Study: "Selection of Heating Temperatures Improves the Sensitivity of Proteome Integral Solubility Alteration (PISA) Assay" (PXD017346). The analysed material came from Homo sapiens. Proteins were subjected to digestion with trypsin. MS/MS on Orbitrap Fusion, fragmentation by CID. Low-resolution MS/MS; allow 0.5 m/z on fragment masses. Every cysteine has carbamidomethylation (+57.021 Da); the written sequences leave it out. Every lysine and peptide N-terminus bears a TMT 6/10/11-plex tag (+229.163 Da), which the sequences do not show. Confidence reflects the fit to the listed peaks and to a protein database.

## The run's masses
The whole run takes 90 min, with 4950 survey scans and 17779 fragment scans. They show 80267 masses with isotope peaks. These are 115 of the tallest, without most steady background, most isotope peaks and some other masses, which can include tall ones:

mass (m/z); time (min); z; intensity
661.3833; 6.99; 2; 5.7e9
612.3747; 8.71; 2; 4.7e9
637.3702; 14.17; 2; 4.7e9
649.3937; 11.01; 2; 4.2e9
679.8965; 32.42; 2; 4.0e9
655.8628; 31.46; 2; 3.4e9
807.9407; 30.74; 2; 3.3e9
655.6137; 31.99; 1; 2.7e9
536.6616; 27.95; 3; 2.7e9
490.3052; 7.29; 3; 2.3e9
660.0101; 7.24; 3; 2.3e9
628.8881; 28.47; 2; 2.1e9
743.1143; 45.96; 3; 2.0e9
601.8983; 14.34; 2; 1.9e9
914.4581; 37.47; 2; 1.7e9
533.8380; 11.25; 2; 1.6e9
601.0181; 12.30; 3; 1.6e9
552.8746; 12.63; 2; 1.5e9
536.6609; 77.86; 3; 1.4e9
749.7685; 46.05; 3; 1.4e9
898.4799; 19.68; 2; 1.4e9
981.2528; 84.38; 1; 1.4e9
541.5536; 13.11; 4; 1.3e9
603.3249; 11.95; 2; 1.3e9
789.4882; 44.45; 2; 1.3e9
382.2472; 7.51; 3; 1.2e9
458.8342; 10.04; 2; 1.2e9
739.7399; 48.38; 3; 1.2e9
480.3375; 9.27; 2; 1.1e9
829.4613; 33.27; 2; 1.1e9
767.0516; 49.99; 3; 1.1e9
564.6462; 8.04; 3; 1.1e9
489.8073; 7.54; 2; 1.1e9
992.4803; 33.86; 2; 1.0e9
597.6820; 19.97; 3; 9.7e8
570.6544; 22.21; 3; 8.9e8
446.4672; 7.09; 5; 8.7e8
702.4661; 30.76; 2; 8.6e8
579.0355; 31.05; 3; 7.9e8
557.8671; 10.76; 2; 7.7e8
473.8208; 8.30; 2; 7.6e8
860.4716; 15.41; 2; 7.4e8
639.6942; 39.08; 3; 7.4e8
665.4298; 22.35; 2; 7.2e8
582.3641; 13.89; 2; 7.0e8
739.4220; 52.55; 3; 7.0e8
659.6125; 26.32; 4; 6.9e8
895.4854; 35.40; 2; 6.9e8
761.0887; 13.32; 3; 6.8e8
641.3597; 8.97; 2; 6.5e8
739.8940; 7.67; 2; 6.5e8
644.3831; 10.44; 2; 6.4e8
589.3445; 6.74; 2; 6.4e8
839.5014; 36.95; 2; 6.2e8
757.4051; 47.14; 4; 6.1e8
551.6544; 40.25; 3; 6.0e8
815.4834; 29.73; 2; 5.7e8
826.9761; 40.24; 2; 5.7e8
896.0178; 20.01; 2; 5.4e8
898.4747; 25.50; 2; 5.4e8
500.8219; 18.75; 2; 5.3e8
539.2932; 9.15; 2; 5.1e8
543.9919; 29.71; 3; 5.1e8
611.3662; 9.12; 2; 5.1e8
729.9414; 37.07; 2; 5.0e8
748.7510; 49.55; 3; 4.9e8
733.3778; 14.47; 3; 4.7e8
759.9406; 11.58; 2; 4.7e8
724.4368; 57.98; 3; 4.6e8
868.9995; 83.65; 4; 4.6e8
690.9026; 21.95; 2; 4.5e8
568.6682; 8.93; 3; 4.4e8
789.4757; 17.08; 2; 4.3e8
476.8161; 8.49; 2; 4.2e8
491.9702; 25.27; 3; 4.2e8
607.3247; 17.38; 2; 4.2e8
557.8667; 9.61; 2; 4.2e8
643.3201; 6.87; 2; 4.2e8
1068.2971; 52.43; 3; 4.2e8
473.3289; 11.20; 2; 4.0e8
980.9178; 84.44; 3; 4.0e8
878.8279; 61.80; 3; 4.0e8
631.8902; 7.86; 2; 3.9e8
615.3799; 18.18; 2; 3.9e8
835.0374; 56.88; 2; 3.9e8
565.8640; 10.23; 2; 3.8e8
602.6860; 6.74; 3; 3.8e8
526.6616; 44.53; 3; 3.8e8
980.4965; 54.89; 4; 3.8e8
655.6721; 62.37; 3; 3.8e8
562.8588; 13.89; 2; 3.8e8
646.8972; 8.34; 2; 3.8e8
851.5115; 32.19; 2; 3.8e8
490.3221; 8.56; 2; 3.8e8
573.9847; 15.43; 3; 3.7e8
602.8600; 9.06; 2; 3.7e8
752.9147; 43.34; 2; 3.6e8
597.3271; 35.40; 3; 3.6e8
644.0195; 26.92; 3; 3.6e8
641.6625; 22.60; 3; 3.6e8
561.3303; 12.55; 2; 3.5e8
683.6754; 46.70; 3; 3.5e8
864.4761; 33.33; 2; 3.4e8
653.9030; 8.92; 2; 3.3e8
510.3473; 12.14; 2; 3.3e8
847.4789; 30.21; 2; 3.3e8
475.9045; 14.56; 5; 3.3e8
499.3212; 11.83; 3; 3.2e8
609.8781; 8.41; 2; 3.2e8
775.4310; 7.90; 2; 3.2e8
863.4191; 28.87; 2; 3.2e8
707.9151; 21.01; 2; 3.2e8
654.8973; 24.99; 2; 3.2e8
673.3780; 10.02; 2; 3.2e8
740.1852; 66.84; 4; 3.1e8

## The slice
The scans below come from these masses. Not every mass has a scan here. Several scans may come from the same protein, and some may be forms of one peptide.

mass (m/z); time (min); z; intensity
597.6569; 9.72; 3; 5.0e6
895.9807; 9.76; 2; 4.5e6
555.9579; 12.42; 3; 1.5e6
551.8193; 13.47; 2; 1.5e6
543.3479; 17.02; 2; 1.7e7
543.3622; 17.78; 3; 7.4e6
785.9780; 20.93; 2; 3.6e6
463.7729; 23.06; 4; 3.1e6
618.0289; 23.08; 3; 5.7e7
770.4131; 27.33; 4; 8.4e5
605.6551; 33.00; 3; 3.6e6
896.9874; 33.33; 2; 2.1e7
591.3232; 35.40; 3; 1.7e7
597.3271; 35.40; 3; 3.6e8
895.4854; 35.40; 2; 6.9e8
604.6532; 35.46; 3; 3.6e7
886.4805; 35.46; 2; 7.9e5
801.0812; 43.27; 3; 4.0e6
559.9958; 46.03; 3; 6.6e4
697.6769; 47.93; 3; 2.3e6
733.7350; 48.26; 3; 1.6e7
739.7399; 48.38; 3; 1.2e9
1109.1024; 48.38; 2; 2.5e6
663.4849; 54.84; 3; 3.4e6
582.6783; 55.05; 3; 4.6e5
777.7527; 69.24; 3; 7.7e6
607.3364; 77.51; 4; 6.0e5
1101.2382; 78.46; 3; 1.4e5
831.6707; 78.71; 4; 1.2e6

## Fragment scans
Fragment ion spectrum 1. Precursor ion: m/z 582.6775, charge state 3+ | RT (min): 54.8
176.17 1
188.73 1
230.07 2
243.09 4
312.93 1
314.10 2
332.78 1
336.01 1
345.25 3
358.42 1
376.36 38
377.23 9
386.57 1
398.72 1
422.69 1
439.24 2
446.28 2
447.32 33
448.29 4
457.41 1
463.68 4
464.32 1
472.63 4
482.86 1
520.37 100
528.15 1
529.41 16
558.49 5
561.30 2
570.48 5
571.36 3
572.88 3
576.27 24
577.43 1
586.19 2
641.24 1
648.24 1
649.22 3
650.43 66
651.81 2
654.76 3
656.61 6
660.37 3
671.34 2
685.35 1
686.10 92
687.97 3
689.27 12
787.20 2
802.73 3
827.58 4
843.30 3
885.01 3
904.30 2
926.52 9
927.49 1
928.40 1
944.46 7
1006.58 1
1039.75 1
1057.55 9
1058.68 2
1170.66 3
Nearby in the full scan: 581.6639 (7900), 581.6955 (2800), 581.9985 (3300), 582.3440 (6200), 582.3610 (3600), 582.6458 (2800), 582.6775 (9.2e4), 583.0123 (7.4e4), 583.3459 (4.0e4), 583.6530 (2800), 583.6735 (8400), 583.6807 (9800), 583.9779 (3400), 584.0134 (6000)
Peak identities: 376.36 (y(1)), 447.32 (y(2)), 576.27 (y(3)), 689.27 (y(4)), 345.25 (y(4)^2), 843.30 (b(5)), 944.46 (b(6)), 1057.55 (b(7)), 529.41 (b(7)^2), 1170.66 (b(8)), 650.43 (b(9)^2), 686.10 (b(10)^2), 926.52 (b(6)-H2O), 463.68 (b(6)-H2O^2), 520.37 (b(7)-H2O^2), 377.23 (y(1) isotope), 448.29 (y(2) isotope), 577.43 (y(3) isotope), 1058.68 (b(7) isotope)
Proposed peptides:
1. WENIATILEAK - confident
Protein: Chromosome-associated kinesin KIF4A (KIF4A, O95239) (or a close relative)

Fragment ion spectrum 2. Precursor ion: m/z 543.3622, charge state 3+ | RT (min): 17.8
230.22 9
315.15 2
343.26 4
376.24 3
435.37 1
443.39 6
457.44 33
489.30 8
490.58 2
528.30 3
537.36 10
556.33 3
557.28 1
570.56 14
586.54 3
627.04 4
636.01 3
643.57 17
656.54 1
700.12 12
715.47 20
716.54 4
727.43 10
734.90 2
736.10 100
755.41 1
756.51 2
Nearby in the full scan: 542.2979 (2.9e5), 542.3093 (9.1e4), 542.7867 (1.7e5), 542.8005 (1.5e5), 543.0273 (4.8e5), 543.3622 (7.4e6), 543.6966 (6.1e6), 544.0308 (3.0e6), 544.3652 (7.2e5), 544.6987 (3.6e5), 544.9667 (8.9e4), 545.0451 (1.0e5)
Peak identities: 376.24 (y(1)), 489.30 (y(2)), 715.47 (y(4)), 586.54 (y(6)^2), 643.57 (y(7)^2), 343.26 (b(1)), 556.33 (b(3)), 457.44 (b(4)^2), 570.56 (b(6)^2), 627.04 (b(7)^2), 315.15 (a(1)), 557.28 (b(3) isotope), 716.54 (y(4) isotope)
Proposed peptides:
1. INVKPELK - confident
Protein: Probable JmjC domain-containing histone demethylation protein 2C (JMJD1C, Q15652)

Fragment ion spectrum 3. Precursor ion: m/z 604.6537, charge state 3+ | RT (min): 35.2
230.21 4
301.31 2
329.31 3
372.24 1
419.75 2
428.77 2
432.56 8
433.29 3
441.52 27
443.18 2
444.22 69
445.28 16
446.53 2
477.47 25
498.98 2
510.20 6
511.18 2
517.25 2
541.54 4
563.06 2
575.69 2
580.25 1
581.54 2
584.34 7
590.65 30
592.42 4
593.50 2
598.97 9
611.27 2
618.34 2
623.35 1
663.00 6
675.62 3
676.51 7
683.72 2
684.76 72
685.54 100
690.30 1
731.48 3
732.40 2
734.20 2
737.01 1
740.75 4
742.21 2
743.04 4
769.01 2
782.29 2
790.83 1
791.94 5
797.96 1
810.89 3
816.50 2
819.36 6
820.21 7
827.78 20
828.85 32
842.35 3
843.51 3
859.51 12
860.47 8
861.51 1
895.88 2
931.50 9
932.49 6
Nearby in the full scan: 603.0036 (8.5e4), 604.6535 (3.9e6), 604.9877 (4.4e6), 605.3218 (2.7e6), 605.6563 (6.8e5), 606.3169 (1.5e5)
Peak identities: 517.25 (y(5)), 731.48 (y(7)), 859.51 (y(8)), 684.76 (y(12)^2), 329.31 (b(1)), 444.22 (b(2)), 477.47 (b(6)^2), 598.97 (precursor-H2O^3), 445.28 (b(2) isotope), 732.40 (y(7) isotope), 860.47 (y(8) isotope)
Proposed peptides:
1. VDFPQDQLTALTGR, carrying a sodium ion in place of a proton (+21.982 Da) at an undetermined site - probable
Protein: Malate dehydrogenase, mitochondrial (MDH2, P40926)

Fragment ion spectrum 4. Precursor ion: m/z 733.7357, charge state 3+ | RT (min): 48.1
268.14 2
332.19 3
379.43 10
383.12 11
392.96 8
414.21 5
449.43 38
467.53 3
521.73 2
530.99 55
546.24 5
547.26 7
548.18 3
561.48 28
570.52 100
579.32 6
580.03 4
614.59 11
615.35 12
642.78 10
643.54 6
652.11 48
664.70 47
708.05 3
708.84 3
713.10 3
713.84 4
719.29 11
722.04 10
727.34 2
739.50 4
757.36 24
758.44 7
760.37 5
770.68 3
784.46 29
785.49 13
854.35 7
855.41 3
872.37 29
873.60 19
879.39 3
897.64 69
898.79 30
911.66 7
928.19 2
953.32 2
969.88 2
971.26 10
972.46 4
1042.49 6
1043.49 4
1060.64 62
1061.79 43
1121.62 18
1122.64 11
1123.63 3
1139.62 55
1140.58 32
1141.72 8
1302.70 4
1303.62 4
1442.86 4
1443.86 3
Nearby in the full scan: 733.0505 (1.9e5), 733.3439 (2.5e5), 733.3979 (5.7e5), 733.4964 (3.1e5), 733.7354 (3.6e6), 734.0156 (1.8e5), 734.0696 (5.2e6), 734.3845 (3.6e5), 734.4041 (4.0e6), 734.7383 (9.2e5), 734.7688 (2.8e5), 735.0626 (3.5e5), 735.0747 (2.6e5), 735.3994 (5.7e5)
Peak identities: 547.26 (y(5)), 757.36 (y(7)), 379.43 (y(7)^2), 872.37 (y(8)), 1042.49 (y(10)), 521.73 (y(10)^2), 1139.62 (y(11)), 570.52 (y(11)^2), 1302.70 (y(12)), 652.11 (y(12)^2), 784.46 (b(6)), 897.64 (b(7)), 449.43 (b(7)^2), 1060.64 (b(8)), 530.99 (b(8)^2), 579.32 (b(9)^2), 615.35 (b(10)^2), 664.70 (b(11)^2), 1442.86 (b(12)), 722.04 (b(12)^2), 770.68 (b(13)^2), 928.19 (b(16)^2), 854.35 (y(8)-H2O), 1121.62 (y(11)-H2O), 561.48 (y(11)-H2O^2), 642.78 (y(12)-H2O^2), 713.10 (b(12)-H2O^2), 548.18 (y(5) isotope), 758.44 (y(7) isotope), 785.49 (b(6) isotope), 898.79 (b(7) isotope), 1043.49 (y(10) isotope), 1061.79 (b(8) isotope), 1122.64 (y(11)-H2O isotope), 1140.58 (y(11) isotope), 1303.62 (y(12) isotope), 1443.86 (b(12) isotope)
Proposed peptides:
1. AIAELGIYPAVDPLDST[-18.0106]SR - possible
2. AIAELGIYPAVDPLDSTS[-18.0106]R - unlikely
3. AIAELGIYPAVDPLDS[-18.0106]TSR - unlikely
4. AIAELGIYPAVDPLD[-18.0106]STSR - unlikely
Protein: ATP synthase F(1) complex subunit beta, mitochondrial (ATP5F1B, P06576)

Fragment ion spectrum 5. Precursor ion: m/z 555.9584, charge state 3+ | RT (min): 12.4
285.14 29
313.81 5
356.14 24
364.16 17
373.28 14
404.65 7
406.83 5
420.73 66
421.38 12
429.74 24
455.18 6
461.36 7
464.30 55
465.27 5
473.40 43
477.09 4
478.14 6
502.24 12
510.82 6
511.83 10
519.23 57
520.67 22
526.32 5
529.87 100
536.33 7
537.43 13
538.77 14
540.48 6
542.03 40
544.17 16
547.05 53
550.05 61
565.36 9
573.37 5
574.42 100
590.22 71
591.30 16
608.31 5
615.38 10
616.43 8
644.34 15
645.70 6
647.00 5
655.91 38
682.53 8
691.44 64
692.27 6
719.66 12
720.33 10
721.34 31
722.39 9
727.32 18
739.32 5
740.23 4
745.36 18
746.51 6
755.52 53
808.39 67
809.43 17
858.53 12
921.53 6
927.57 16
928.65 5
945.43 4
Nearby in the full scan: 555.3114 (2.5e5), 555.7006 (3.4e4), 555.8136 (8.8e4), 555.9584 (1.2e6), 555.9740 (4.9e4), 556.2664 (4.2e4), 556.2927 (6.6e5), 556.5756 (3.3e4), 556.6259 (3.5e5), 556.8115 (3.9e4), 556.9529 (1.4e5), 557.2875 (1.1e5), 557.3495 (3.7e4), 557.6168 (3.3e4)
Peak identities: nothing assigned
Proposed peptides: unknown

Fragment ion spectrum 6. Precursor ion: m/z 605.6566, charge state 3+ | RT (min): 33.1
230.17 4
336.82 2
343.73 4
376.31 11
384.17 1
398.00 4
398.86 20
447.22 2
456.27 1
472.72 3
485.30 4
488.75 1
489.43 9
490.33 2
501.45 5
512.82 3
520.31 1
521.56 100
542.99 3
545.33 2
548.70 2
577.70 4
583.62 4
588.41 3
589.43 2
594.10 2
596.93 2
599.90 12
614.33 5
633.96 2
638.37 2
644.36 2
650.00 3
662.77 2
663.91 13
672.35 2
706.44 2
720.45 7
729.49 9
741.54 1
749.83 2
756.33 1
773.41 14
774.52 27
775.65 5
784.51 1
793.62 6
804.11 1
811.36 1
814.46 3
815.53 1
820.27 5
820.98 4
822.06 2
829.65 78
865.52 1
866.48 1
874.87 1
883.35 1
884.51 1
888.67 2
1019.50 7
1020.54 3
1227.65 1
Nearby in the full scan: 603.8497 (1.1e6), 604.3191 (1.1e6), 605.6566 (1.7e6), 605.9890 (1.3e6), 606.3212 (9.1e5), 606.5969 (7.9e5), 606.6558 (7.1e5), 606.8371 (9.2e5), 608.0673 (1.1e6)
Peak identities: 376.31 (y(1)), 489.43 (y(2)), 588.41 (y(3)), 774.52 (y(4)), 545.33 (b(3)), 773.41 (b(5)), 614.33 (b(8)^2), 663.91 (b(9)^2), 720.45 (b(10)^2), 521.56 (b(7)^2 or y(6)^2), 599.90 (precursor-H2O^3), 490.33 (y(2) isotope), 775.65 (y(4) isotope)
Proposed peptides:
1. SNNVEMDWVLK and a sodium ion in place of a proton (+21.982 Da), position not fixed by the fragments - probable
Protein: Heterogeneous nuclear ribonucleoprotein H (HNRNPH1, P31943)

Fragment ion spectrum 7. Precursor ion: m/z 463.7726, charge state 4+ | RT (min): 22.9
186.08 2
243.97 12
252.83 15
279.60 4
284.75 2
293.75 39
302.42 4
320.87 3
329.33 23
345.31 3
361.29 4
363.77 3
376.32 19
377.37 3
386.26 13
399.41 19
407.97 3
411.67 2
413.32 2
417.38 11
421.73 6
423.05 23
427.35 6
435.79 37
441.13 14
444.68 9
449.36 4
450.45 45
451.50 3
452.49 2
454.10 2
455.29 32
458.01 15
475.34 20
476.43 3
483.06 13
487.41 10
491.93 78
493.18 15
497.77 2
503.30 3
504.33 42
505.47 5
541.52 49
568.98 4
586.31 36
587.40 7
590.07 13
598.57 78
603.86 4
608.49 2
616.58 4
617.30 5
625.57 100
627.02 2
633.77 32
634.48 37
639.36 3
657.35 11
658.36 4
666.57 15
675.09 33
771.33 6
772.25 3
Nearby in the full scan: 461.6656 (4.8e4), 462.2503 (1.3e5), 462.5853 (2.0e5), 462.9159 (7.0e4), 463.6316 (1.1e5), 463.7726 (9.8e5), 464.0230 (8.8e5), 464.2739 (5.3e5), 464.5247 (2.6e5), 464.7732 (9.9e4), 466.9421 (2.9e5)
Peak identities: 376.32 (y(1)), 504.33 (y(2)), 252.83 (y(2)^2), 491.93 (y(6)^2), 541.52 (y(7)^2), 598.57 (y(8)^2), 399.41 (y(8)^3), 633.77 (y(9)^2), 423.05 (y(9)^3), 345.31 (b(1)), 586.31 (b(3)), 657.35 (b(4)), 329.33 (b(4)^2), 771.33 (b(5)), 386.26 (b(5)^2), 435.79 (b(6)^2), 568.98 (b(8)^2), 625.57 (b(9)^2), 675.09 (b(10)^2), 639.36 (b(4)-H2O), 377.37 (y(1) isotope), 505.47 (y(2) isotope), 587.40 (b(3) isotope), 658.36 (b(4) isotope), 772.25 (b(5) isotope)
Proposed peptides:
1. DLQANVEHLVQK - confident
Protein: ATP-dependent 6-phosphofructokinase, muscle type (PFKM, P08237)

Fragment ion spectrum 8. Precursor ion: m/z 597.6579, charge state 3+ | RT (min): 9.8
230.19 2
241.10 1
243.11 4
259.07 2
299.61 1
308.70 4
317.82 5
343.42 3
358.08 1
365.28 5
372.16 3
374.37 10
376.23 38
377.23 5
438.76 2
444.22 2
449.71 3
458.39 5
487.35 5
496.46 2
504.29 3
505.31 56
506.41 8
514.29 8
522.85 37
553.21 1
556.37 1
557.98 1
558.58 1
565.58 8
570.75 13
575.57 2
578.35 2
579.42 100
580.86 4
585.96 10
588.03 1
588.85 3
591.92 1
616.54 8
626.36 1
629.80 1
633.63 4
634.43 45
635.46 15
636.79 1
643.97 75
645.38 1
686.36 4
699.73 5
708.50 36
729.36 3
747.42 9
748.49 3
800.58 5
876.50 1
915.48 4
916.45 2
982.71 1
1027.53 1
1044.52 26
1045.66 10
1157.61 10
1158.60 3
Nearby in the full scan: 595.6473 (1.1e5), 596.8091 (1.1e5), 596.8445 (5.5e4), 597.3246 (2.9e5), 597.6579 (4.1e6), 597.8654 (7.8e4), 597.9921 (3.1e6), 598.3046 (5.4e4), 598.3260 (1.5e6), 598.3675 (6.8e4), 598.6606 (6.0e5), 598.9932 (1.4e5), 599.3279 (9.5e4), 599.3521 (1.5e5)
Peak identities: 376.23 (y(1)), 505.31 (y(2)), 634.43 (y(3)), 317.82 (y(3)^2), 747.42 (y(4)), 374.37 (y(4)^2), 876.50 (y(5)), 444.22 (b(2)), 686.36 (b(4)), 800.58 (b(5)), 915.48 (b(6)), 458.39 (b(6)^2), 1044.52 (b(7)), 522.85 (b(7)^2), 1157.61 (b(8)), 579.42 (b(8)^2), 643.97 (b(9)^2), 708.50 (b(10)^2), 729.36 (y(4)-H2O), 570.75 (b(8)-H2O^2 or b(8)-NH3^2), 377.23 (y(1) isotope), 506.41 (y(2) isotope), 635.46 (y(3) isotope), 748.49 (y(4) isotope), 916.45 (b(6) isotope), 1045.66 (b(7) isotope), 1158.60 (b(8) isotope)
Proposed peptides:
1. LTNQNDELEEK - confident
Protein: TATA element modulatory factor (TMF1, P82094)

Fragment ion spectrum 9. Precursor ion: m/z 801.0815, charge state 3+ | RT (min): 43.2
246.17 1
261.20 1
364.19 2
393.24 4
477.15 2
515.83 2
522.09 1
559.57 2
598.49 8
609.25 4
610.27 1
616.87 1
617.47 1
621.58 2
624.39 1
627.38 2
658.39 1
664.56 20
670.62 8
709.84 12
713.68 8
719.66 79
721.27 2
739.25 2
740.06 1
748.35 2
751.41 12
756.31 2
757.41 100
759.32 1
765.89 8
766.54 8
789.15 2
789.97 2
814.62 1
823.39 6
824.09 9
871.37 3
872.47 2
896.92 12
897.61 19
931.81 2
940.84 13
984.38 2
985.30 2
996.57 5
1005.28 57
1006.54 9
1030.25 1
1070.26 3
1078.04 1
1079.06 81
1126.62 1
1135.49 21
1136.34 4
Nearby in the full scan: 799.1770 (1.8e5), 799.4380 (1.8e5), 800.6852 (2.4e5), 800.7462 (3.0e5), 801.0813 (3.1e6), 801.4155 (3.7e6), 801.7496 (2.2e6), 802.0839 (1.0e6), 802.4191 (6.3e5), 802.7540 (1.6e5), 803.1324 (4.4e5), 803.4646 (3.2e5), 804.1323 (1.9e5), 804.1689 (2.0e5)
Peak identities: 393.24 (y(3)), 609.25 (y(5)), 756.31 (y(6)), 871.37 (y(7)), 515.83 (b(5)^2), 709.84 (b(9)^2), 765.89 (b(10)^2), 823.39 (b(11)^2), 896.92 (b(12)^2), 940.84 (b(13)^2), 1005.28 (b(14)^2), 1135.49 (b(16)^2), 610.27 (y(5) isotope), 872.47 (y(7) isotope)
Proposed peptides:
1. KLDTNSDGQLDFSEFLN - confident
Protein: Protein S100-A11 (S100A11, P31949)

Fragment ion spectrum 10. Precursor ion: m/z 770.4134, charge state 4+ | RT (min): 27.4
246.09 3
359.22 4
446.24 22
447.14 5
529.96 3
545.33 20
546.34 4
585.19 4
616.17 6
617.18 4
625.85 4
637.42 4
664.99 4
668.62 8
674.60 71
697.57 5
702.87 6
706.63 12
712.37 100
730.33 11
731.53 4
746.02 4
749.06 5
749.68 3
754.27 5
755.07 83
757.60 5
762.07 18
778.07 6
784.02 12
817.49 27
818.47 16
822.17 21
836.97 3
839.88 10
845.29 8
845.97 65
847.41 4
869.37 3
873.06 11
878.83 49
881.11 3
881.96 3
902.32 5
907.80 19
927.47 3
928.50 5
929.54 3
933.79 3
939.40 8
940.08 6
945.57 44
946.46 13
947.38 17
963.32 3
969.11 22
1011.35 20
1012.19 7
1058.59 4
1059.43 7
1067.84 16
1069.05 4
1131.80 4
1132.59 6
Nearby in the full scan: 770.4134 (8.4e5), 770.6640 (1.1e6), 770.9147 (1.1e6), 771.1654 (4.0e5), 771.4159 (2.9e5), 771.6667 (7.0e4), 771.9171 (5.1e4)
Peak identities: 246.09 (y(2)), 359.22 (y(3)), 446.24 (y(4)), 545.33 (y(5)), 730.33 (y(7)), 817.49 (y(8)), 945.57 (y(9)), 1058.59 (y(10)), 947.38 (b(14)^2), 1011.35 (b(15)^2), 674.60 (b(15)^3), 1067.84 (b(16)^2), 1131.80 (b(17)^2), 755.07 (b(17)^3), 784.02 (b(18)^3), 878.83 (b(21)^3), 907.80 (b(22)^3), 969.11 (b(24)^3), 927.47 (y(9)-H2O), 928.50 (y(9)-NH3), 712.37 (b(16)^3 or y(7)-H2O), 447.14 (y(4) isotope), 546.34 (y(5) isotope), 818.47 (y(8) isotope), 929.54 (y(9)-NH3 isotope), 946.46 (y(9) isotope)
Proposed peptides:
1. REDRPISFYQLGSNQLQSNAVSLAR - confident
Protein: Arf-GAP with SH3 domain, ANK repeat and PH domain-containing protein 2 (ASAP2, O43150)

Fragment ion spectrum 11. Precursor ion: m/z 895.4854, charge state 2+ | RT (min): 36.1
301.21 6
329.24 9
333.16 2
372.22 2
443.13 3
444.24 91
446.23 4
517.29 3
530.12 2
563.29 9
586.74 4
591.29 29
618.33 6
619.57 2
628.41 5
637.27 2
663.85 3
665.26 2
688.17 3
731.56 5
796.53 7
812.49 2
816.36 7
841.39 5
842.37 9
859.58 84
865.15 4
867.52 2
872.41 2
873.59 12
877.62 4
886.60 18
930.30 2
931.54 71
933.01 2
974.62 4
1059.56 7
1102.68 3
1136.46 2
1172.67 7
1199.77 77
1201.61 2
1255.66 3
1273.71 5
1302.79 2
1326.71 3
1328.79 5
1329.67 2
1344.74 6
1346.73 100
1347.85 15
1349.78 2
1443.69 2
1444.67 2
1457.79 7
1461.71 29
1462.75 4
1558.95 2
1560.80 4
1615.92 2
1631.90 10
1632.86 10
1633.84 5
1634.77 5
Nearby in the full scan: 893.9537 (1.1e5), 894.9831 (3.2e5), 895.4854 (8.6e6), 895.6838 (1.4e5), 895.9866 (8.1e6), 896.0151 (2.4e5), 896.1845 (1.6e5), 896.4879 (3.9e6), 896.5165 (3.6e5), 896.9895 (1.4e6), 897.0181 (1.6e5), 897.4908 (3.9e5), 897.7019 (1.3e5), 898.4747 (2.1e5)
Against scan 3, the neutral mass is about 21.98 Da lighter. The peaks in common include that scan's b(1), b(2), y(5) and y(8).
Peak identities: 333.16 (y(3)), 446.23 (y(4)), 517.29 (y(5)), 618.33 (y(6)), 859.58 (y(8)), 974.62 (y(9)), 1102.68 (y(10)), 1199.77 (y(11)), 1346.73 (y(12)), 1461.71 (y(13)), 329.24 (b(1)), 444.24 (b(2)), 591.29 (b(3)), 816.36 (b(5)), 931.54 (b(6)), 1059.56 (b(7)), 1172.67 (b(8)), 1273.71 (b(9)), 1344.74 (b(10)), 1457.79 (b(11)), 1558.95 (b(12)), 1615.92 (b(13)), 842.37 (y(8)-NH3), 1328.79 (y(12)-H2O), 1443.69 (y(13)-H2O), 1255.66 (b(9)-H2O), 1326.71 (b(10)-H2O), 301.21 (a(1)), 563.29 (a(3)), 886.60 (precursor-H2O^2), 1347.85 (y(12) isotope), 1462.75 (y(13) isotope)
Proposed peptides:
1. VDFPQDQLTALTGR - confident
Protein: Malate dehydrogenase, mitochondrial (MDH2, P40926)

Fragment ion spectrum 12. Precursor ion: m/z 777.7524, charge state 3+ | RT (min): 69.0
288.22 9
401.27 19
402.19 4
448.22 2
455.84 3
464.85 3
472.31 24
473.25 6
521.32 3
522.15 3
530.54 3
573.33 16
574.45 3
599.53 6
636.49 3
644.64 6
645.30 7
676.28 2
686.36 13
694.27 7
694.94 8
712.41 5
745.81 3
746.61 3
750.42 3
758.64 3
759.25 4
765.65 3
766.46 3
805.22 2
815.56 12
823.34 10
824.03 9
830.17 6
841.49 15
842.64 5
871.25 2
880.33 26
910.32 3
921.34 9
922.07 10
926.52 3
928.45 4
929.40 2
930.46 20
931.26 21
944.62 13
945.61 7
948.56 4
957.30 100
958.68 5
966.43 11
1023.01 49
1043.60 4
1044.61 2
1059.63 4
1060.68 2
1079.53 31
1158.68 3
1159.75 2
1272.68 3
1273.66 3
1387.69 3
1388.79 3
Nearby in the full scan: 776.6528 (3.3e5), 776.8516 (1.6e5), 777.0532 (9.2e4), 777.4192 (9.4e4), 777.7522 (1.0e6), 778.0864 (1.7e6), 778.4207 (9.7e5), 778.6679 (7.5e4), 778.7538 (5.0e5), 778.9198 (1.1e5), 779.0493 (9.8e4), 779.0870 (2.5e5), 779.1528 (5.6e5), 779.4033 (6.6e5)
Peak identities: 288.22 (y(2)), 401.27 (y(3)), 472.31 (y(4)), 573.33 (y(5)), 686.36 (y(6)), 815.56 (y(7)), 944.62 (y(8)), 1043.60 (y(9)), 1158.68 (y(10)), 1272.68 (y(11)), 745.81 (y(13)^2), 931.26 (y(16)^2), 712.41 (b(5)), 841.49 (b(6)), 928.45 (b(7)), 1059.63 (b(8)), 1387.69 (b(11)), 823.34 (b(13)^2), 880.33 (b(14)^2), 930.46 (b(15)^2), 966.43 (b(16)^2), 1023.01 (b(17)^2), 1079.53 (b(18)^2), 926.52 (y(8)-H2O), 957.30 (b(16)-H2O^2), 402.19 (y(3) isotope), 473.25 (y(4) isotope), 574.45 (y(5) isotope), 842.64 (b(6) isotope), 929.40 (b(7) isotope), 945.61 (y(8) isotope), 1044.61 (y(9) isotope), 1060.68 (b(8) isotope), 1159.75 (y(10) isotope), 1388.79 (b(11) isotope)
Proposed peptides:
1. LAGQLESMNDVEELTALLR - confident
Protein: Smoothelin (SMTN, P53814)

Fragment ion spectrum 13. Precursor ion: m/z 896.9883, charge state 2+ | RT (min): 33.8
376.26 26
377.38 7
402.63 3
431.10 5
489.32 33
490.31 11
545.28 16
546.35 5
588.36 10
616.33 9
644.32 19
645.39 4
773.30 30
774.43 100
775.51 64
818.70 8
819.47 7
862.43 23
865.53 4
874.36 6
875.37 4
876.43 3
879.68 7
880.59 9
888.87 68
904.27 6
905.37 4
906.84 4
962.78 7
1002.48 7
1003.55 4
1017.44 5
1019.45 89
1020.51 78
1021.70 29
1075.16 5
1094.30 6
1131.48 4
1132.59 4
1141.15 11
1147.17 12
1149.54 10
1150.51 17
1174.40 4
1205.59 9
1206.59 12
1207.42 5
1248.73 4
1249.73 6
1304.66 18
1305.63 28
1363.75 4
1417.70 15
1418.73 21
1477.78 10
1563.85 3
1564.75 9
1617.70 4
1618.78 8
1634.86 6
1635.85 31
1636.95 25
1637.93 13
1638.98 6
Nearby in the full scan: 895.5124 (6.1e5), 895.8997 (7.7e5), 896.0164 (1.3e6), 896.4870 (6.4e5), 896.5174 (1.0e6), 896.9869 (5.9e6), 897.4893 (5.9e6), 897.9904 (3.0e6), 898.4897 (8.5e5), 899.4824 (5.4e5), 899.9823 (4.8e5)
Compared with scan 6, this peptide measures about 21.99 Da lighter. Recurring here: scan 6's b(3), b(5), y(1), y(2), y(3) and y(4).
Peak identities: 376.26 (y(1)), 489.32 (y(2)), 588.36 (y(3)), 774.43 (y(4)), 1020.51 (y(6)), 1149.54 (y(7)), 1248.73 (y(8)), 431.10 (b(2)), 545.28 (b(3)), 644.32 (b(4)), 773.30 (b(5)), 904.27 (b(6)), 1019.45 (b(7)), 1205.59 (b(8)), 1304.66 (b(9)), 1417.70 (b(10)), 1131.48 (y(7)-H2O), 616.33 (a(4)), 888.87 (precursor-NH3^2), 377.38 (y(1) isotope), 490.31 (y(2) isotope), 546.35 (b(3) isotope), 645.39 (b(4) isotope), 775.51 (y(4) isotope), 905.37 (b(6) isotope), 1021.70 (y(6) isotope)
Proposed peptides:
1. SNNVEMDWVLK - confident
Protein: Heterogeneous nuclear ribonucleoprotein H (HNRNPH1, P31943)

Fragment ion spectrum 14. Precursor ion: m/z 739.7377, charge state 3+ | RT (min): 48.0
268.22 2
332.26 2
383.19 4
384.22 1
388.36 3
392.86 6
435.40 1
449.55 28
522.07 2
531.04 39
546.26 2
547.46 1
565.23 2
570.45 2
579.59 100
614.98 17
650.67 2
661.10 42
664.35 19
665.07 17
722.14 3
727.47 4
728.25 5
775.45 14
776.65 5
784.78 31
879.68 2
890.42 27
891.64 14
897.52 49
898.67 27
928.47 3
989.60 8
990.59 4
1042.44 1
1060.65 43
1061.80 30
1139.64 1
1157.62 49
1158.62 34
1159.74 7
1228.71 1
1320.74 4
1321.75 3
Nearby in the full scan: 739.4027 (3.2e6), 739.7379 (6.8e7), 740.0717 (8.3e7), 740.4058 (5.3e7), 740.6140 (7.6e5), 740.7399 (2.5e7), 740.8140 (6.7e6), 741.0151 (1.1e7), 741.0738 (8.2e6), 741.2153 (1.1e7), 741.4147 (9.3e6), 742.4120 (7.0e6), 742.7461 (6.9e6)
Peak identities: 775.45 (y(7)), 388.36 (y(7)^2), 890.42 (y(8)), 989.60 (y(9)), 531.04 (y(10)^2), 1320.74 (y(12)), 661.10 (y(12)^2), 727.47 (b(5)), 784.78 (b(6)), 392.86 (b(6)^2), 897.52 (b(7)), 449.55 (b(7)^2), 1228.71 (b(10)), 614.98 (b(10)^2), 664.35 (b(11)^2), 722.14 (b(12)^2), 928.47 (b(16)^2), 579.59 (b(9)^2 or y(11)^2), 1060.65 (y(10) or b(8)), 1157.62 (y(11) or b(9)), 898.67 (b(7) isotope), 990.59 (y(9) isotope), 1321.75 (y(12) isotope)
Proposed peptides:
1. AIAELGIYPAVDPLDSTSR - confident
Protein: ATP synthase F(1) complex subunit beta, mitochondrial (ATP5F1B, P06576)

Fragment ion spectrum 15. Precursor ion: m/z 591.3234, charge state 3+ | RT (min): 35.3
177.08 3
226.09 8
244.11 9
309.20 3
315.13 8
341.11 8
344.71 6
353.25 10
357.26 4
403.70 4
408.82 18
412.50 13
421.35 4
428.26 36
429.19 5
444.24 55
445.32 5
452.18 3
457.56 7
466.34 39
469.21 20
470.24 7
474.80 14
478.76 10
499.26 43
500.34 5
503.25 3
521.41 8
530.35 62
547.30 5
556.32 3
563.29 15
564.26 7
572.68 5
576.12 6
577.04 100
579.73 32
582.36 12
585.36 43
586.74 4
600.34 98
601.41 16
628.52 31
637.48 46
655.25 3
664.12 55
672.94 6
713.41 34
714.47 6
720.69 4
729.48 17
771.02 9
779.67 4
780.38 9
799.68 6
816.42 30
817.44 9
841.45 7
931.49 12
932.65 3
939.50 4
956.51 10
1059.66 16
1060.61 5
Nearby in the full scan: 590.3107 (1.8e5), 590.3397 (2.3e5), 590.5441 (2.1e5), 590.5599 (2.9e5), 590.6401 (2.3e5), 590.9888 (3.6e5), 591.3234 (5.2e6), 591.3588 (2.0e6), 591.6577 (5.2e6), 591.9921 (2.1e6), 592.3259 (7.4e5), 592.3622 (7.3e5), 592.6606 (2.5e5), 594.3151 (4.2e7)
Against scan 11, the neutral mass is about 18.01 Da lighter. Shared peaks include that scan's b(2), b(5), b(6) and b(7). Moved by the same mass: scan 11's y(3) to 315.13, y(4) to 428.26, y(5) to 499.26, y(6) to 600.34, y(8) to 841.45.
Peak identities: 315.13 (y(3)), 428.26 (y(4)), 499.26 (y(5)), 600.34 (y(6)), 713.41 (y(7)), 357.26 (y(7)^2), 841.45 (y(8)), 421.35 (y(8)^2), 956.51 (y(9)), 478.76 (y(9)^2), 444.24 (b(2)), 816.42 (b(5)), 408.82 (b(5)^2), 931.49 (b(6)), 466.34 (b(6)^2), 1059.66 (b(7)), 530.35 (b(7)^2), 586.74 (b(8)^2), 637.48 (b(9)^2), 672.94 (b(10)^2), 729.48 (b(11)^2), 771.02 (b(12)^2), 939.50 (y(9)-NH3), 521.41 (b(7)-H2O^2), 628.52 (b(9)-H2O^2), 563.29 (a(3)), 582.36 (y(6)-H2O or y(11)-H2O^2), 585.36 (precursor-H2O^3), 429.19 (y(4) isotope), 445.32 (b(2) isotope), 500.34 (y(5) isotope), 601.41 (y(6) isotope), 714.47 (y(7) isotope), 817.44 (b(5) isotope), 932.65 (b(6) isotope), 1060.61 (b(7) isotope)
Proposed peptides:
1. VDFPQDQLTALT[-18.0106]GR - probable
Protein: Malate dehydrogenase, mitochondrial (MDH2, P40926)

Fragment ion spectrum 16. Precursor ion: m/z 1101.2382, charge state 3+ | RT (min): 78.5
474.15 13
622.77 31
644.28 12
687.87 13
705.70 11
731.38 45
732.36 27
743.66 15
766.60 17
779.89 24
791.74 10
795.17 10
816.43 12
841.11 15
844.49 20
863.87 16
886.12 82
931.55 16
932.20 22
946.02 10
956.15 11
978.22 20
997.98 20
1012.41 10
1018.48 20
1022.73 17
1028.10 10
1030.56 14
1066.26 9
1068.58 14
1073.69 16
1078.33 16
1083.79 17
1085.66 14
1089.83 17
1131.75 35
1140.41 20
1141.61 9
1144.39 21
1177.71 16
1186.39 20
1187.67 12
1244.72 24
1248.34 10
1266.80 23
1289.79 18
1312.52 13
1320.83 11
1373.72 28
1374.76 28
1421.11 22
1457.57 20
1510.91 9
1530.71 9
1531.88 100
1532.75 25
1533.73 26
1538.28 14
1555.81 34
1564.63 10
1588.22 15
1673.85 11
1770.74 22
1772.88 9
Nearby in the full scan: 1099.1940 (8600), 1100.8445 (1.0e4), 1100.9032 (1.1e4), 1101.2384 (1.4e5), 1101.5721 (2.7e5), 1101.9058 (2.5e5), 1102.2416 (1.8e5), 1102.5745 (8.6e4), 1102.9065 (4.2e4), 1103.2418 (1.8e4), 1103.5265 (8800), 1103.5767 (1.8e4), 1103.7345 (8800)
Peak identities: 644.28 (y(6)), 731.38 (y(7)), 844.49 (y(8)), 931.55 (y(9)), 1030.56 (y(10)), 1289.79 (y(12)), 779.89 (y(15)^2), 1673.85 (y(16)), 1770.74 (y(17)), 886.12 (y(17)^2), 816.43 (b(6)), 1018.48 (b(8)), 1131.75 (b(9)), 1244.72 (b(10)), 622.77 (b(10)^2), 1373.72 (b(11)), 1531.88 (b(13)), 1186.39 (b(21)^2), 1564.63 (b(29)^2), 956.15 (y(19)-H2O^2), 997.98 (b(18)-H2O^2), 1320.83 (b(24)-H2O^2), 732.36 (y(7) isotope), 1374.76 (b(11) isotope), 1532.75 (b(13) isotope)
Proposed peptides:
1. MGVEAVMALLEGTPDTPACVVSLSGNQAVR - probable
Protein: ATP-dependent 6-phosphofructokinase, muscle type (PFKM, P08237)

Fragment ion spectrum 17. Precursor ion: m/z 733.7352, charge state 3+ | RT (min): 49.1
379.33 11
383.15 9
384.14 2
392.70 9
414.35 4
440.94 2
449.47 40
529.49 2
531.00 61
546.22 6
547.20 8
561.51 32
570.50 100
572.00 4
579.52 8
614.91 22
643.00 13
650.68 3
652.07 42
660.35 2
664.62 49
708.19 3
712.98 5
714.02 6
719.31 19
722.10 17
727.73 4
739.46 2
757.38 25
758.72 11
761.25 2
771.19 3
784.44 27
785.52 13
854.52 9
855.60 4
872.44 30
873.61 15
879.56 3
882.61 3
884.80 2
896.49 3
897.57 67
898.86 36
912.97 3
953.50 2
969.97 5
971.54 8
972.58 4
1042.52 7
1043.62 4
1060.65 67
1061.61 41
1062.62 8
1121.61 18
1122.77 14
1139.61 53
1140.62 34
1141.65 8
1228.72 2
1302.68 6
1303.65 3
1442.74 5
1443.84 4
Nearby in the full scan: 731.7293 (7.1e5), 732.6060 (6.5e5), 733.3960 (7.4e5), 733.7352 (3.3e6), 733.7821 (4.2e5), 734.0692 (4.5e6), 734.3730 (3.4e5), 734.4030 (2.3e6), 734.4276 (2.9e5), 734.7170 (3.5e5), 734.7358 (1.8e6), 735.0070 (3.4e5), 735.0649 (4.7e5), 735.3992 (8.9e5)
Peak identities: 547.20 (y(5)), 660.35 (y(6)), 757.38 (y(7)), 379.33 (y(7)^2), 872.44 (y(8)), 971.54 (y(9)), 1042.52 (y(10)), 1139.61 (y(11)), 570.50 (y(11)^2), 1302.68 (y(12)), 652.07 (y(12)^2), 414.35 (b(2)), 784.44 (b(6)), 392.70 (b(6)^2), 897.57 (b(7)), 449.47 (b(7)^2), 1060.65 (b(8)), 531.00 (b(8)^2), 579.52 (b(9)^2), 1228.72 (b(10)), 614.91 (b(10)^2), 664.62 (b(11)^2), 1442.74 (b(12)), 722.10 (b(12)^2), 739.46 (y(7)-H2O), 953.50 (y(9)-H2O), 1121.61 (y(11)-H2O), 643.00 (y(12)-H2O^2), 879.56 (b(7)-H2O), 712.98 (b(12)-H2O^2), 785.52 (b(6) isotope), 873.61 (y(8) isotope), 972.58 (y(9) isotope), 1043.62 (y(10) isotope), 1061.61 (b(8) isotope), 1122.77 (y(11)-H2O isotope), 1140.62 (y(11) isotope), 1303.65 (y(12) isotope), 1443.84 (b(12) isotope)
Proposed peptides:
1. AIAELGIYPAVDPLDST[-18.0106]SR - unlikely
2. AIAELGIYPAVDPLDS[-18.0106]TSR - unlikely
3. AIAELGIYPAVDPLDSTS[-18.0106]R - unlikely
4. AIAELGIYPAVDPLD[-18.0106]STSR - unlikely
Protein: ATP synthase F(1) complex subunit beta, mitochondrial (ATP5F1B, P06576)

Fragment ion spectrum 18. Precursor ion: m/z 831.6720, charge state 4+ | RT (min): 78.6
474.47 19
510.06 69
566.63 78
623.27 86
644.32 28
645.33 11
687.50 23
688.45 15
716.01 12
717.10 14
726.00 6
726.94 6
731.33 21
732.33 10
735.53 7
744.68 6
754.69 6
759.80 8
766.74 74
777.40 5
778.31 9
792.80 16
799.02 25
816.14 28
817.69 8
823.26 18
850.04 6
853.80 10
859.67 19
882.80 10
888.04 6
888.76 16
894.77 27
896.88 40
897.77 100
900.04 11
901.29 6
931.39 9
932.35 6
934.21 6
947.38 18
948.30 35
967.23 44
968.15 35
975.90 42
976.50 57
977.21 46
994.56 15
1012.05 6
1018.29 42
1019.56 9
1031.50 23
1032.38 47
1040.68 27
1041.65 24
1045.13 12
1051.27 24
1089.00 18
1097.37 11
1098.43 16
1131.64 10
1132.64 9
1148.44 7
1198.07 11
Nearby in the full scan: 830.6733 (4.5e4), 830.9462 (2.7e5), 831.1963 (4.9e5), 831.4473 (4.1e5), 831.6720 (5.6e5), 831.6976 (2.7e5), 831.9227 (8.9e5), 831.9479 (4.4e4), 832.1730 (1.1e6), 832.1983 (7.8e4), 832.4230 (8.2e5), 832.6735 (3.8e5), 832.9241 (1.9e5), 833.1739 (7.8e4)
Peak identities: 644.32 (y(6)), 731.33 (y(7)), 931.39 (y(9)), 896.88 (y(17)^2), 975.90 (y(19)^2), 1040.68 (y(20)^2), 717.10 (b(5)), 816.14 (b(6)), 1131.64 (b(9)), 1098.43 (b(19)^2), 888.04 (y(17)-H2O^2), 947.38 (b(7) or y(18)^2), 1018.29 (b(8) or b(18)^2), 645.33 (y(6) isotope), 732.33 (y(7) isotope), 932.35 (y(9) isotope)
Proposed peptides:
1. MGVEAVMALLEGTPDTPACVVSLSGNQAVR, carrying a sodium ion in place of a proton (+21.982 Da) at an undetermined site - possible
Protein: ATP-dependent 6-phosphofructokinase, muscle type (PFKM, P08237), if the peptide is right

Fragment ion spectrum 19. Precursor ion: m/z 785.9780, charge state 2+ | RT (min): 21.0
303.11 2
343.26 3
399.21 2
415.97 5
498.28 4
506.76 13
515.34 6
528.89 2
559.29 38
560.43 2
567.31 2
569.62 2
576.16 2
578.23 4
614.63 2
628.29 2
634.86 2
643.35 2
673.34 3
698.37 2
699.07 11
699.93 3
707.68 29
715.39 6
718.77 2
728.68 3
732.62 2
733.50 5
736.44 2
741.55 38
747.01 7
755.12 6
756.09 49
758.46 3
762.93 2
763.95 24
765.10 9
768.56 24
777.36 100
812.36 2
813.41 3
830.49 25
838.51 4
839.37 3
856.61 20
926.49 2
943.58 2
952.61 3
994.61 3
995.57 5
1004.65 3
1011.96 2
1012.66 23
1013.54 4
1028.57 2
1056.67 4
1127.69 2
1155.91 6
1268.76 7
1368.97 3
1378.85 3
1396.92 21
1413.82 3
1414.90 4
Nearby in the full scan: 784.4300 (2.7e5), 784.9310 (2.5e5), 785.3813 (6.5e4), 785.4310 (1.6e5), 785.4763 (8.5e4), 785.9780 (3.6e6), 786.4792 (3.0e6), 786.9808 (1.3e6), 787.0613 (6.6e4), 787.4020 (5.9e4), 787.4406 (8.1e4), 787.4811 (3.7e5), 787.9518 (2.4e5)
Peak identities: 303.11 (y(2)), 515.34 (y(4)), 741.55 (y(6)), 856.61 (y(7)), 1012.66 (y(8)), 506.76 (y(8)^2), 343.26 (b(1)), 559.29 (b(3)), 715.39 (b(4)), 830.49 (b(5)), 943.58 (b(6)), 1056.67 (b(7)), 1155.91 (b(8)), 1268.76 (b(9)), 1396.92 (b(10)), 699.07 (b(10)^2), 838.51 (y(7)-H2O), 994.61 (y(8)-H2O), 995.57 (y(8)-NH3), 698.37 (b(4)-NH3), 812.36 (b(5)-H2O), 813.41 (b(5)-NH3), 926.49 (b(6)-NH3), 1378.85 (b(10)-H2O), 777.36 (precursor-H2O^2), 560.43 (b(3) isotope), 1013.54 (y(8) isotope)
Proposed peptides:
1. LTDRDIIVLQR - confident
Protein: Nitric oxide synthase-interacting protein (NOSIP, Q9Y314)

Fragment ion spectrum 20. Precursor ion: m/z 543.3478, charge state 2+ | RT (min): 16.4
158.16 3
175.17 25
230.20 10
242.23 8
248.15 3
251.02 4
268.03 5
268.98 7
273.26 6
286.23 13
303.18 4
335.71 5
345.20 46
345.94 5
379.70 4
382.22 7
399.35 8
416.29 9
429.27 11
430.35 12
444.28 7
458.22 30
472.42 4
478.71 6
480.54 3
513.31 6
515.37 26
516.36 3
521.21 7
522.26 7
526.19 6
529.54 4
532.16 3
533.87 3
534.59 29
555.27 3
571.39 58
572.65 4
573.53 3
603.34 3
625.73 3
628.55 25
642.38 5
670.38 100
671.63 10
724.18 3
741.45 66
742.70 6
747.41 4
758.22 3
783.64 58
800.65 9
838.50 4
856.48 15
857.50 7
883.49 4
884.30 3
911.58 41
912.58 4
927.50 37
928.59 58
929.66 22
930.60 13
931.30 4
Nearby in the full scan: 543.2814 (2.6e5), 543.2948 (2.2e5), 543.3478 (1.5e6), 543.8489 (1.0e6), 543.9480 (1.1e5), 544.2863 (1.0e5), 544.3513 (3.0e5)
Relative to scan 19, the neutral mass is about 485.26 Da lighter. Recurring here: scan 19's y(2), y(4) and y(6). Shifted by that mass: scan 19's b(5) to 345.20 (b(1) here), b(6) to 458.22 (b(2) here), b(7) to 571.39 (b(3) here), b(8) to 670.38 (b(4) here), b(9) to 783.64 (b(5) here).
Peak identities: 175.17 (y(1)), 303.18 (y(2)), 416.29 (y(3)), 515.37 (y(4)), 628.55 (y(5)), 741.45 (y(6)), 345.20 (b(1)), 458.22 (b(2)), 571.39 (b(3)), 670.38 (b(4)), 783.64 (b(5)), 911.58 (b(6)), 158.16 (y(1)-NH3), 286.23 (y(2)-NH3), 399.35 (y(3)-NH3), 430.35 (a(2)), 534.59 (precursor-H2O^2), 516.36 (y(4) isotope), 912.58 (b(6) isotope)
Proposed peptides:
1. DIIVLQR - confident
Protein: Nitric oxide synthase-interacting protein (NOSIP, Q9Y314)

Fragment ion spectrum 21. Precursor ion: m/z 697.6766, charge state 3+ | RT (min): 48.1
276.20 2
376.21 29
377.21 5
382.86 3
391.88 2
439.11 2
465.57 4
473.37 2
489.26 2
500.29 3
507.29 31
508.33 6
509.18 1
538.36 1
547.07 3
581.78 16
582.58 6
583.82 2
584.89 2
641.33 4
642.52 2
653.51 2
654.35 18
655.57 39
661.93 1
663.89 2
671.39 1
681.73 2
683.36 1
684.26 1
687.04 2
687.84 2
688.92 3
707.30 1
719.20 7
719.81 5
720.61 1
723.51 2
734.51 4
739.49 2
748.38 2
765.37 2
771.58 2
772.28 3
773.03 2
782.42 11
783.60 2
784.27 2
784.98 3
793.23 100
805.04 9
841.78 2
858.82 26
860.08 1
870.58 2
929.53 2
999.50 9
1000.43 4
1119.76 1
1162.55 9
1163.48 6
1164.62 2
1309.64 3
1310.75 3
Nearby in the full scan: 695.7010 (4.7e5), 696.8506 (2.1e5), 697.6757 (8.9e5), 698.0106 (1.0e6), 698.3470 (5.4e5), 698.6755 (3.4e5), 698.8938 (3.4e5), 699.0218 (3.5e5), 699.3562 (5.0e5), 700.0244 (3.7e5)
Peak identities: 376.21 (y(1)), 507.29 (y(2)), 654.35 (y(3)), 782.42 (y(4)), 391.88 (y(4)^2), 929.53 (y(5)), 999.50 (b(6)), 500.29 (b(6)^2), 1162.55 (b(7)), 581.78 (b(7)^2), 1309.64 (b(8)), 655.57 (b(8)^2), 793.23 (b(10)^2), 858.82 (b(11)^2), 377.21 (y(1) isotope), 508.33 (y(2) isotope), 783.60 (y(4) isotope), 1000.43 (b(6) isotope), 1163.48 (b(7) isotope), 1310.75 (b(8) isotope)
Proposed peptides:
1. MQYSMEYFQFMK - confident
Protein: Ubiquitin carboxyl-terminal hydrolase 9X (USP9X, Q93008)

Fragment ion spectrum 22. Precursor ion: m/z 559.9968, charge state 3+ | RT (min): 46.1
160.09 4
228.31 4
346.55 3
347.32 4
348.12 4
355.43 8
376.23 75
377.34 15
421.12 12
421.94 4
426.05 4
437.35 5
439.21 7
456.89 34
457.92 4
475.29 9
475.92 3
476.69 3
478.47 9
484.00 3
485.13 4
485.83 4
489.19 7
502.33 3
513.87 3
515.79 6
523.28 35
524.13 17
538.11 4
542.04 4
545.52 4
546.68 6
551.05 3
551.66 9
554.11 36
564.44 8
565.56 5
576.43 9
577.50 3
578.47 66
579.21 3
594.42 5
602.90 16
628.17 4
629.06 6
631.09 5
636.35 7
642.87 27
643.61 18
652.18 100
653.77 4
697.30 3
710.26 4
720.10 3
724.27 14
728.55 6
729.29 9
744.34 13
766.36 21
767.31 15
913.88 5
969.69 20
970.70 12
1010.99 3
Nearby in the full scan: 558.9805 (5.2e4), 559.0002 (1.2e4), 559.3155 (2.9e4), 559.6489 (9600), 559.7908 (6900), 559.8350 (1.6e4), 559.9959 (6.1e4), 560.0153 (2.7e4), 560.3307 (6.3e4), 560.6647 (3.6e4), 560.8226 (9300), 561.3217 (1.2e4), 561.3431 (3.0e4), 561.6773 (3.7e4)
Peak identities: 376.23 (y(1)), 523.28 (y(2)), 766.36 (y(4)), 475.92 (y(6)^2), 728.55 (b(5)), 421.12 (b(6)^2), 456.89 (b(7)^2), 969.69 (b(8)), 578.47 (b(9)^2), 652.18 (b(10)^2), 642.87 (b(10)-H2O^2), 377.34 (y(1) isotope), 970.70 (b(8) isotope)
Proposed peptides:
1. DQVGVLAGWFK - confident
Protein: Protein Smaug homolog 1 (SAMD4A, Q9UPU9)

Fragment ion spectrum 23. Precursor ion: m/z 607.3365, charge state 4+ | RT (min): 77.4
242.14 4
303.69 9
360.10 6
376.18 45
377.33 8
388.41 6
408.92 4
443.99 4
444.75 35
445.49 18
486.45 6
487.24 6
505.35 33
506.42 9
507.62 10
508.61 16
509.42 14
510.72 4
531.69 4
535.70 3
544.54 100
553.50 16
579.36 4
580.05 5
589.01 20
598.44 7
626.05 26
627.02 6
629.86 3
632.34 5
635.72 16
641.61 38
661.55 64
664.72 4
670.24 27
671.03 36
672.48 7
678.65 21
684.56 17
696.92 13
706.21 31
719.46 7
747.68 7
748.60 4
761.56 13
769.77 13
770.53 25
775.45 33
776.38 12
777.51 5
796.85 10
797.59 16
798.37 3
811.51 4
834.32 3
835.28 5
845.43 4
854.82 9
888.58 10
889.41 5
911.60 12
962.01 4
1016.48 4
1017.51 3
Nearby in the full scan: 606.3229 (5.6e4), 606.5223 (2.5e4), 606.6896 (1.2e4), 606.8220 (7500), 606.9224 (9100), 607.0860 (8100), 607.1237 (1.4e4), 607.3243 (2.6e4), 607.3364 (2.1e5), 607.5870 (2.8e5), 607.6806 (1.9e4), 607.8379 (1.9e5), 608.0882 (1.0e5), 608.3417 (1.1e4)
Peak identities: 376.18 (y(1)), 505.35 (y(2)), 719.46 (y(4)), 553.50 (y(8)^2), 589.01 (y(9)^2), 670.24 (y(10)^2), 706.21 (y(11)^2), 769.77 (y(12)^2), 911.60 (y(15)^2), 775.45 (b(5)), 888.58 (b(6)), 444.75 (b(6)^2), 1016.48 (b(7)), 544.54 (b(8)^2), 626.05 (b(9)^2), 661.55 (b(10)^2), 796.85 (b(13)^2), 854.82 (b(14)^2), 696.92 (y(11)-H2O^2), 377.33 (y(1) isotope), 506.42 (y(2) isotope), 776.38 (b(5) isotope), 889.41 (b(6) isotope)
Proposed peptides:
1. DIFGLLQAYADGVDLTEK - confident
Protein: Arf-GAP with SH3 domain, ANK repeat and PH domain-containing protein 2 (ASAP2, O43150)

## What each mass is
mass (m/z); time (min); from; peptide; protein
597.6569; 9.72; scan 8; LTNQNDELEEK; TMF1
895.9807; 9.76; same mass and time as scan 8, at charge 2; LTNQNDELEEK; TMF1
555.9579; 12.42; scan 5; unknown; -
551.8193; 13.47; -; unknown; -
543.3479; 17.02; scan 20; DIIVLQR; NOSIP
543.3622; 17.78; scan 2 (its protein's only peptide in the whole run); INVKPELK; JMJD1C (rests on one peptide)
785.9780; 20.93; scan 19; LTDRDIIVLQR; NOSIP
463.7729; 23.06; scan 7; DLQANVEHLVQK; PFKM
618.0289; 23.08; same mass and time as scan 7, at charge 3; DLQANVEHLVQK; PFKM
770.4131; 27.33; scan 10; REDRPISFYQLGSNQLQSNAVSLAR; ASAP2
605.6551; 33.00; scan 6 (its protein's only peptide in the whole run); SNNVEMDWVLK and a sodium ion in place of a proton (+21.982 Da), position not fixed by the fragments; HNRNPH1 (rests on one peptide)
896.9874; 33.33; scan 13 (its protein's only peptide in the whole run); SNNVEMDWVLK; HNRNPH1 (rests on one peptide)
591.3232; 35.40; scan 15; VDFPQDQLTALT[-18.0106]GR; MDH2
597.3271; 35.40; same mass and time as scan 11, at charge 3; VDFPQDQLTALTGR; MDH2
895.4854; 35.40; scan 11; VDFPQDQLTALTGR; MDH2
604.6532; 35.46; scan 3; VDFPQDQLTALTGR and a sodium ion in place of a proton (+21.982 Da), position not fixed by the fragments; MDH2
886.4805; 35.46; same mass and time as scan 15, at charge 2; VDFPQDQLTALT[-18.0106]GR; MDH2
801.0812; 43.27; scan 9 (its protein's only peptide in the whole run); KLDTNSDGQLDFSEFLN; S100A11 (rests on one peptide)
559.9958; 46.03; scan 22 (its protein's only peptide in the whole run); DQVGVLAGWFK; SAMD4A (rests on one peptide)
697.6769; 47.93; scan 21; MQYSMEYFQFMK; USP9X
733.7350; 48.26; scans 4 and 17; AIAELGIYPAVDPLDST[-18.0106]SR (site uncertain); ATP5F1B
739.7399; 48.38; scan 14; AIAELGIYPAVDPLDSTSR; ATP5F1B
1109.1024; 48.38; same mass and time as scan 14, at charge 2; AIAELGIYPAVDPLDSTSR; ATP5F1B
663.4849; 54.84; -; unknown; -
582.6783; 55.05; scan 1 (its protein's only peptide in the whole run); WENIATILEAK; KIF4A (or a close relative) (rests on one peptide)
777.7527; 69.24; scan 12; LAGQLESMNDVEELTALLR; SMTN
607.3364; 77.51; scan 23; DIFGLLQAYADGVDLTEK; ASAP2
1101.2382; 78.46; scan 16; MGVEAVMALLEGTPDTPACVVSLSGNQAVR; PFKM
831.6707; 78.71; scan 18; MGVEAVMALLEGTPDTPACVVSLSGNQAVR, carrying a sodium ion in place of a proton (+21.982 Da) at an undetermined site (only a guess); PFKM, if the peptide is right

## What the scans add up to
- Scans 7 and 16: 2 peptides of ATP-dependent 6-phosphofructokinase, muscle type (PFKM, P08237). These scans cover residues 316-345 and 604-615 of its 780 residues. Scan 18 may belong here too.
- Scans 10 and 23: 2 peptides of Arf-GAP with SH3 domain, ANK repeat and PH domain-containing protein 2 (ASAP2, O43150). These scans cover residues 558-575 and 716-740 of its 1006 residues.
- Scans 19 and 20: 2 peptides of Nitric oxide synthase-interacting protein (NOSIP, Q9Y314). These scans cover residues 268-278 of its 301 residues.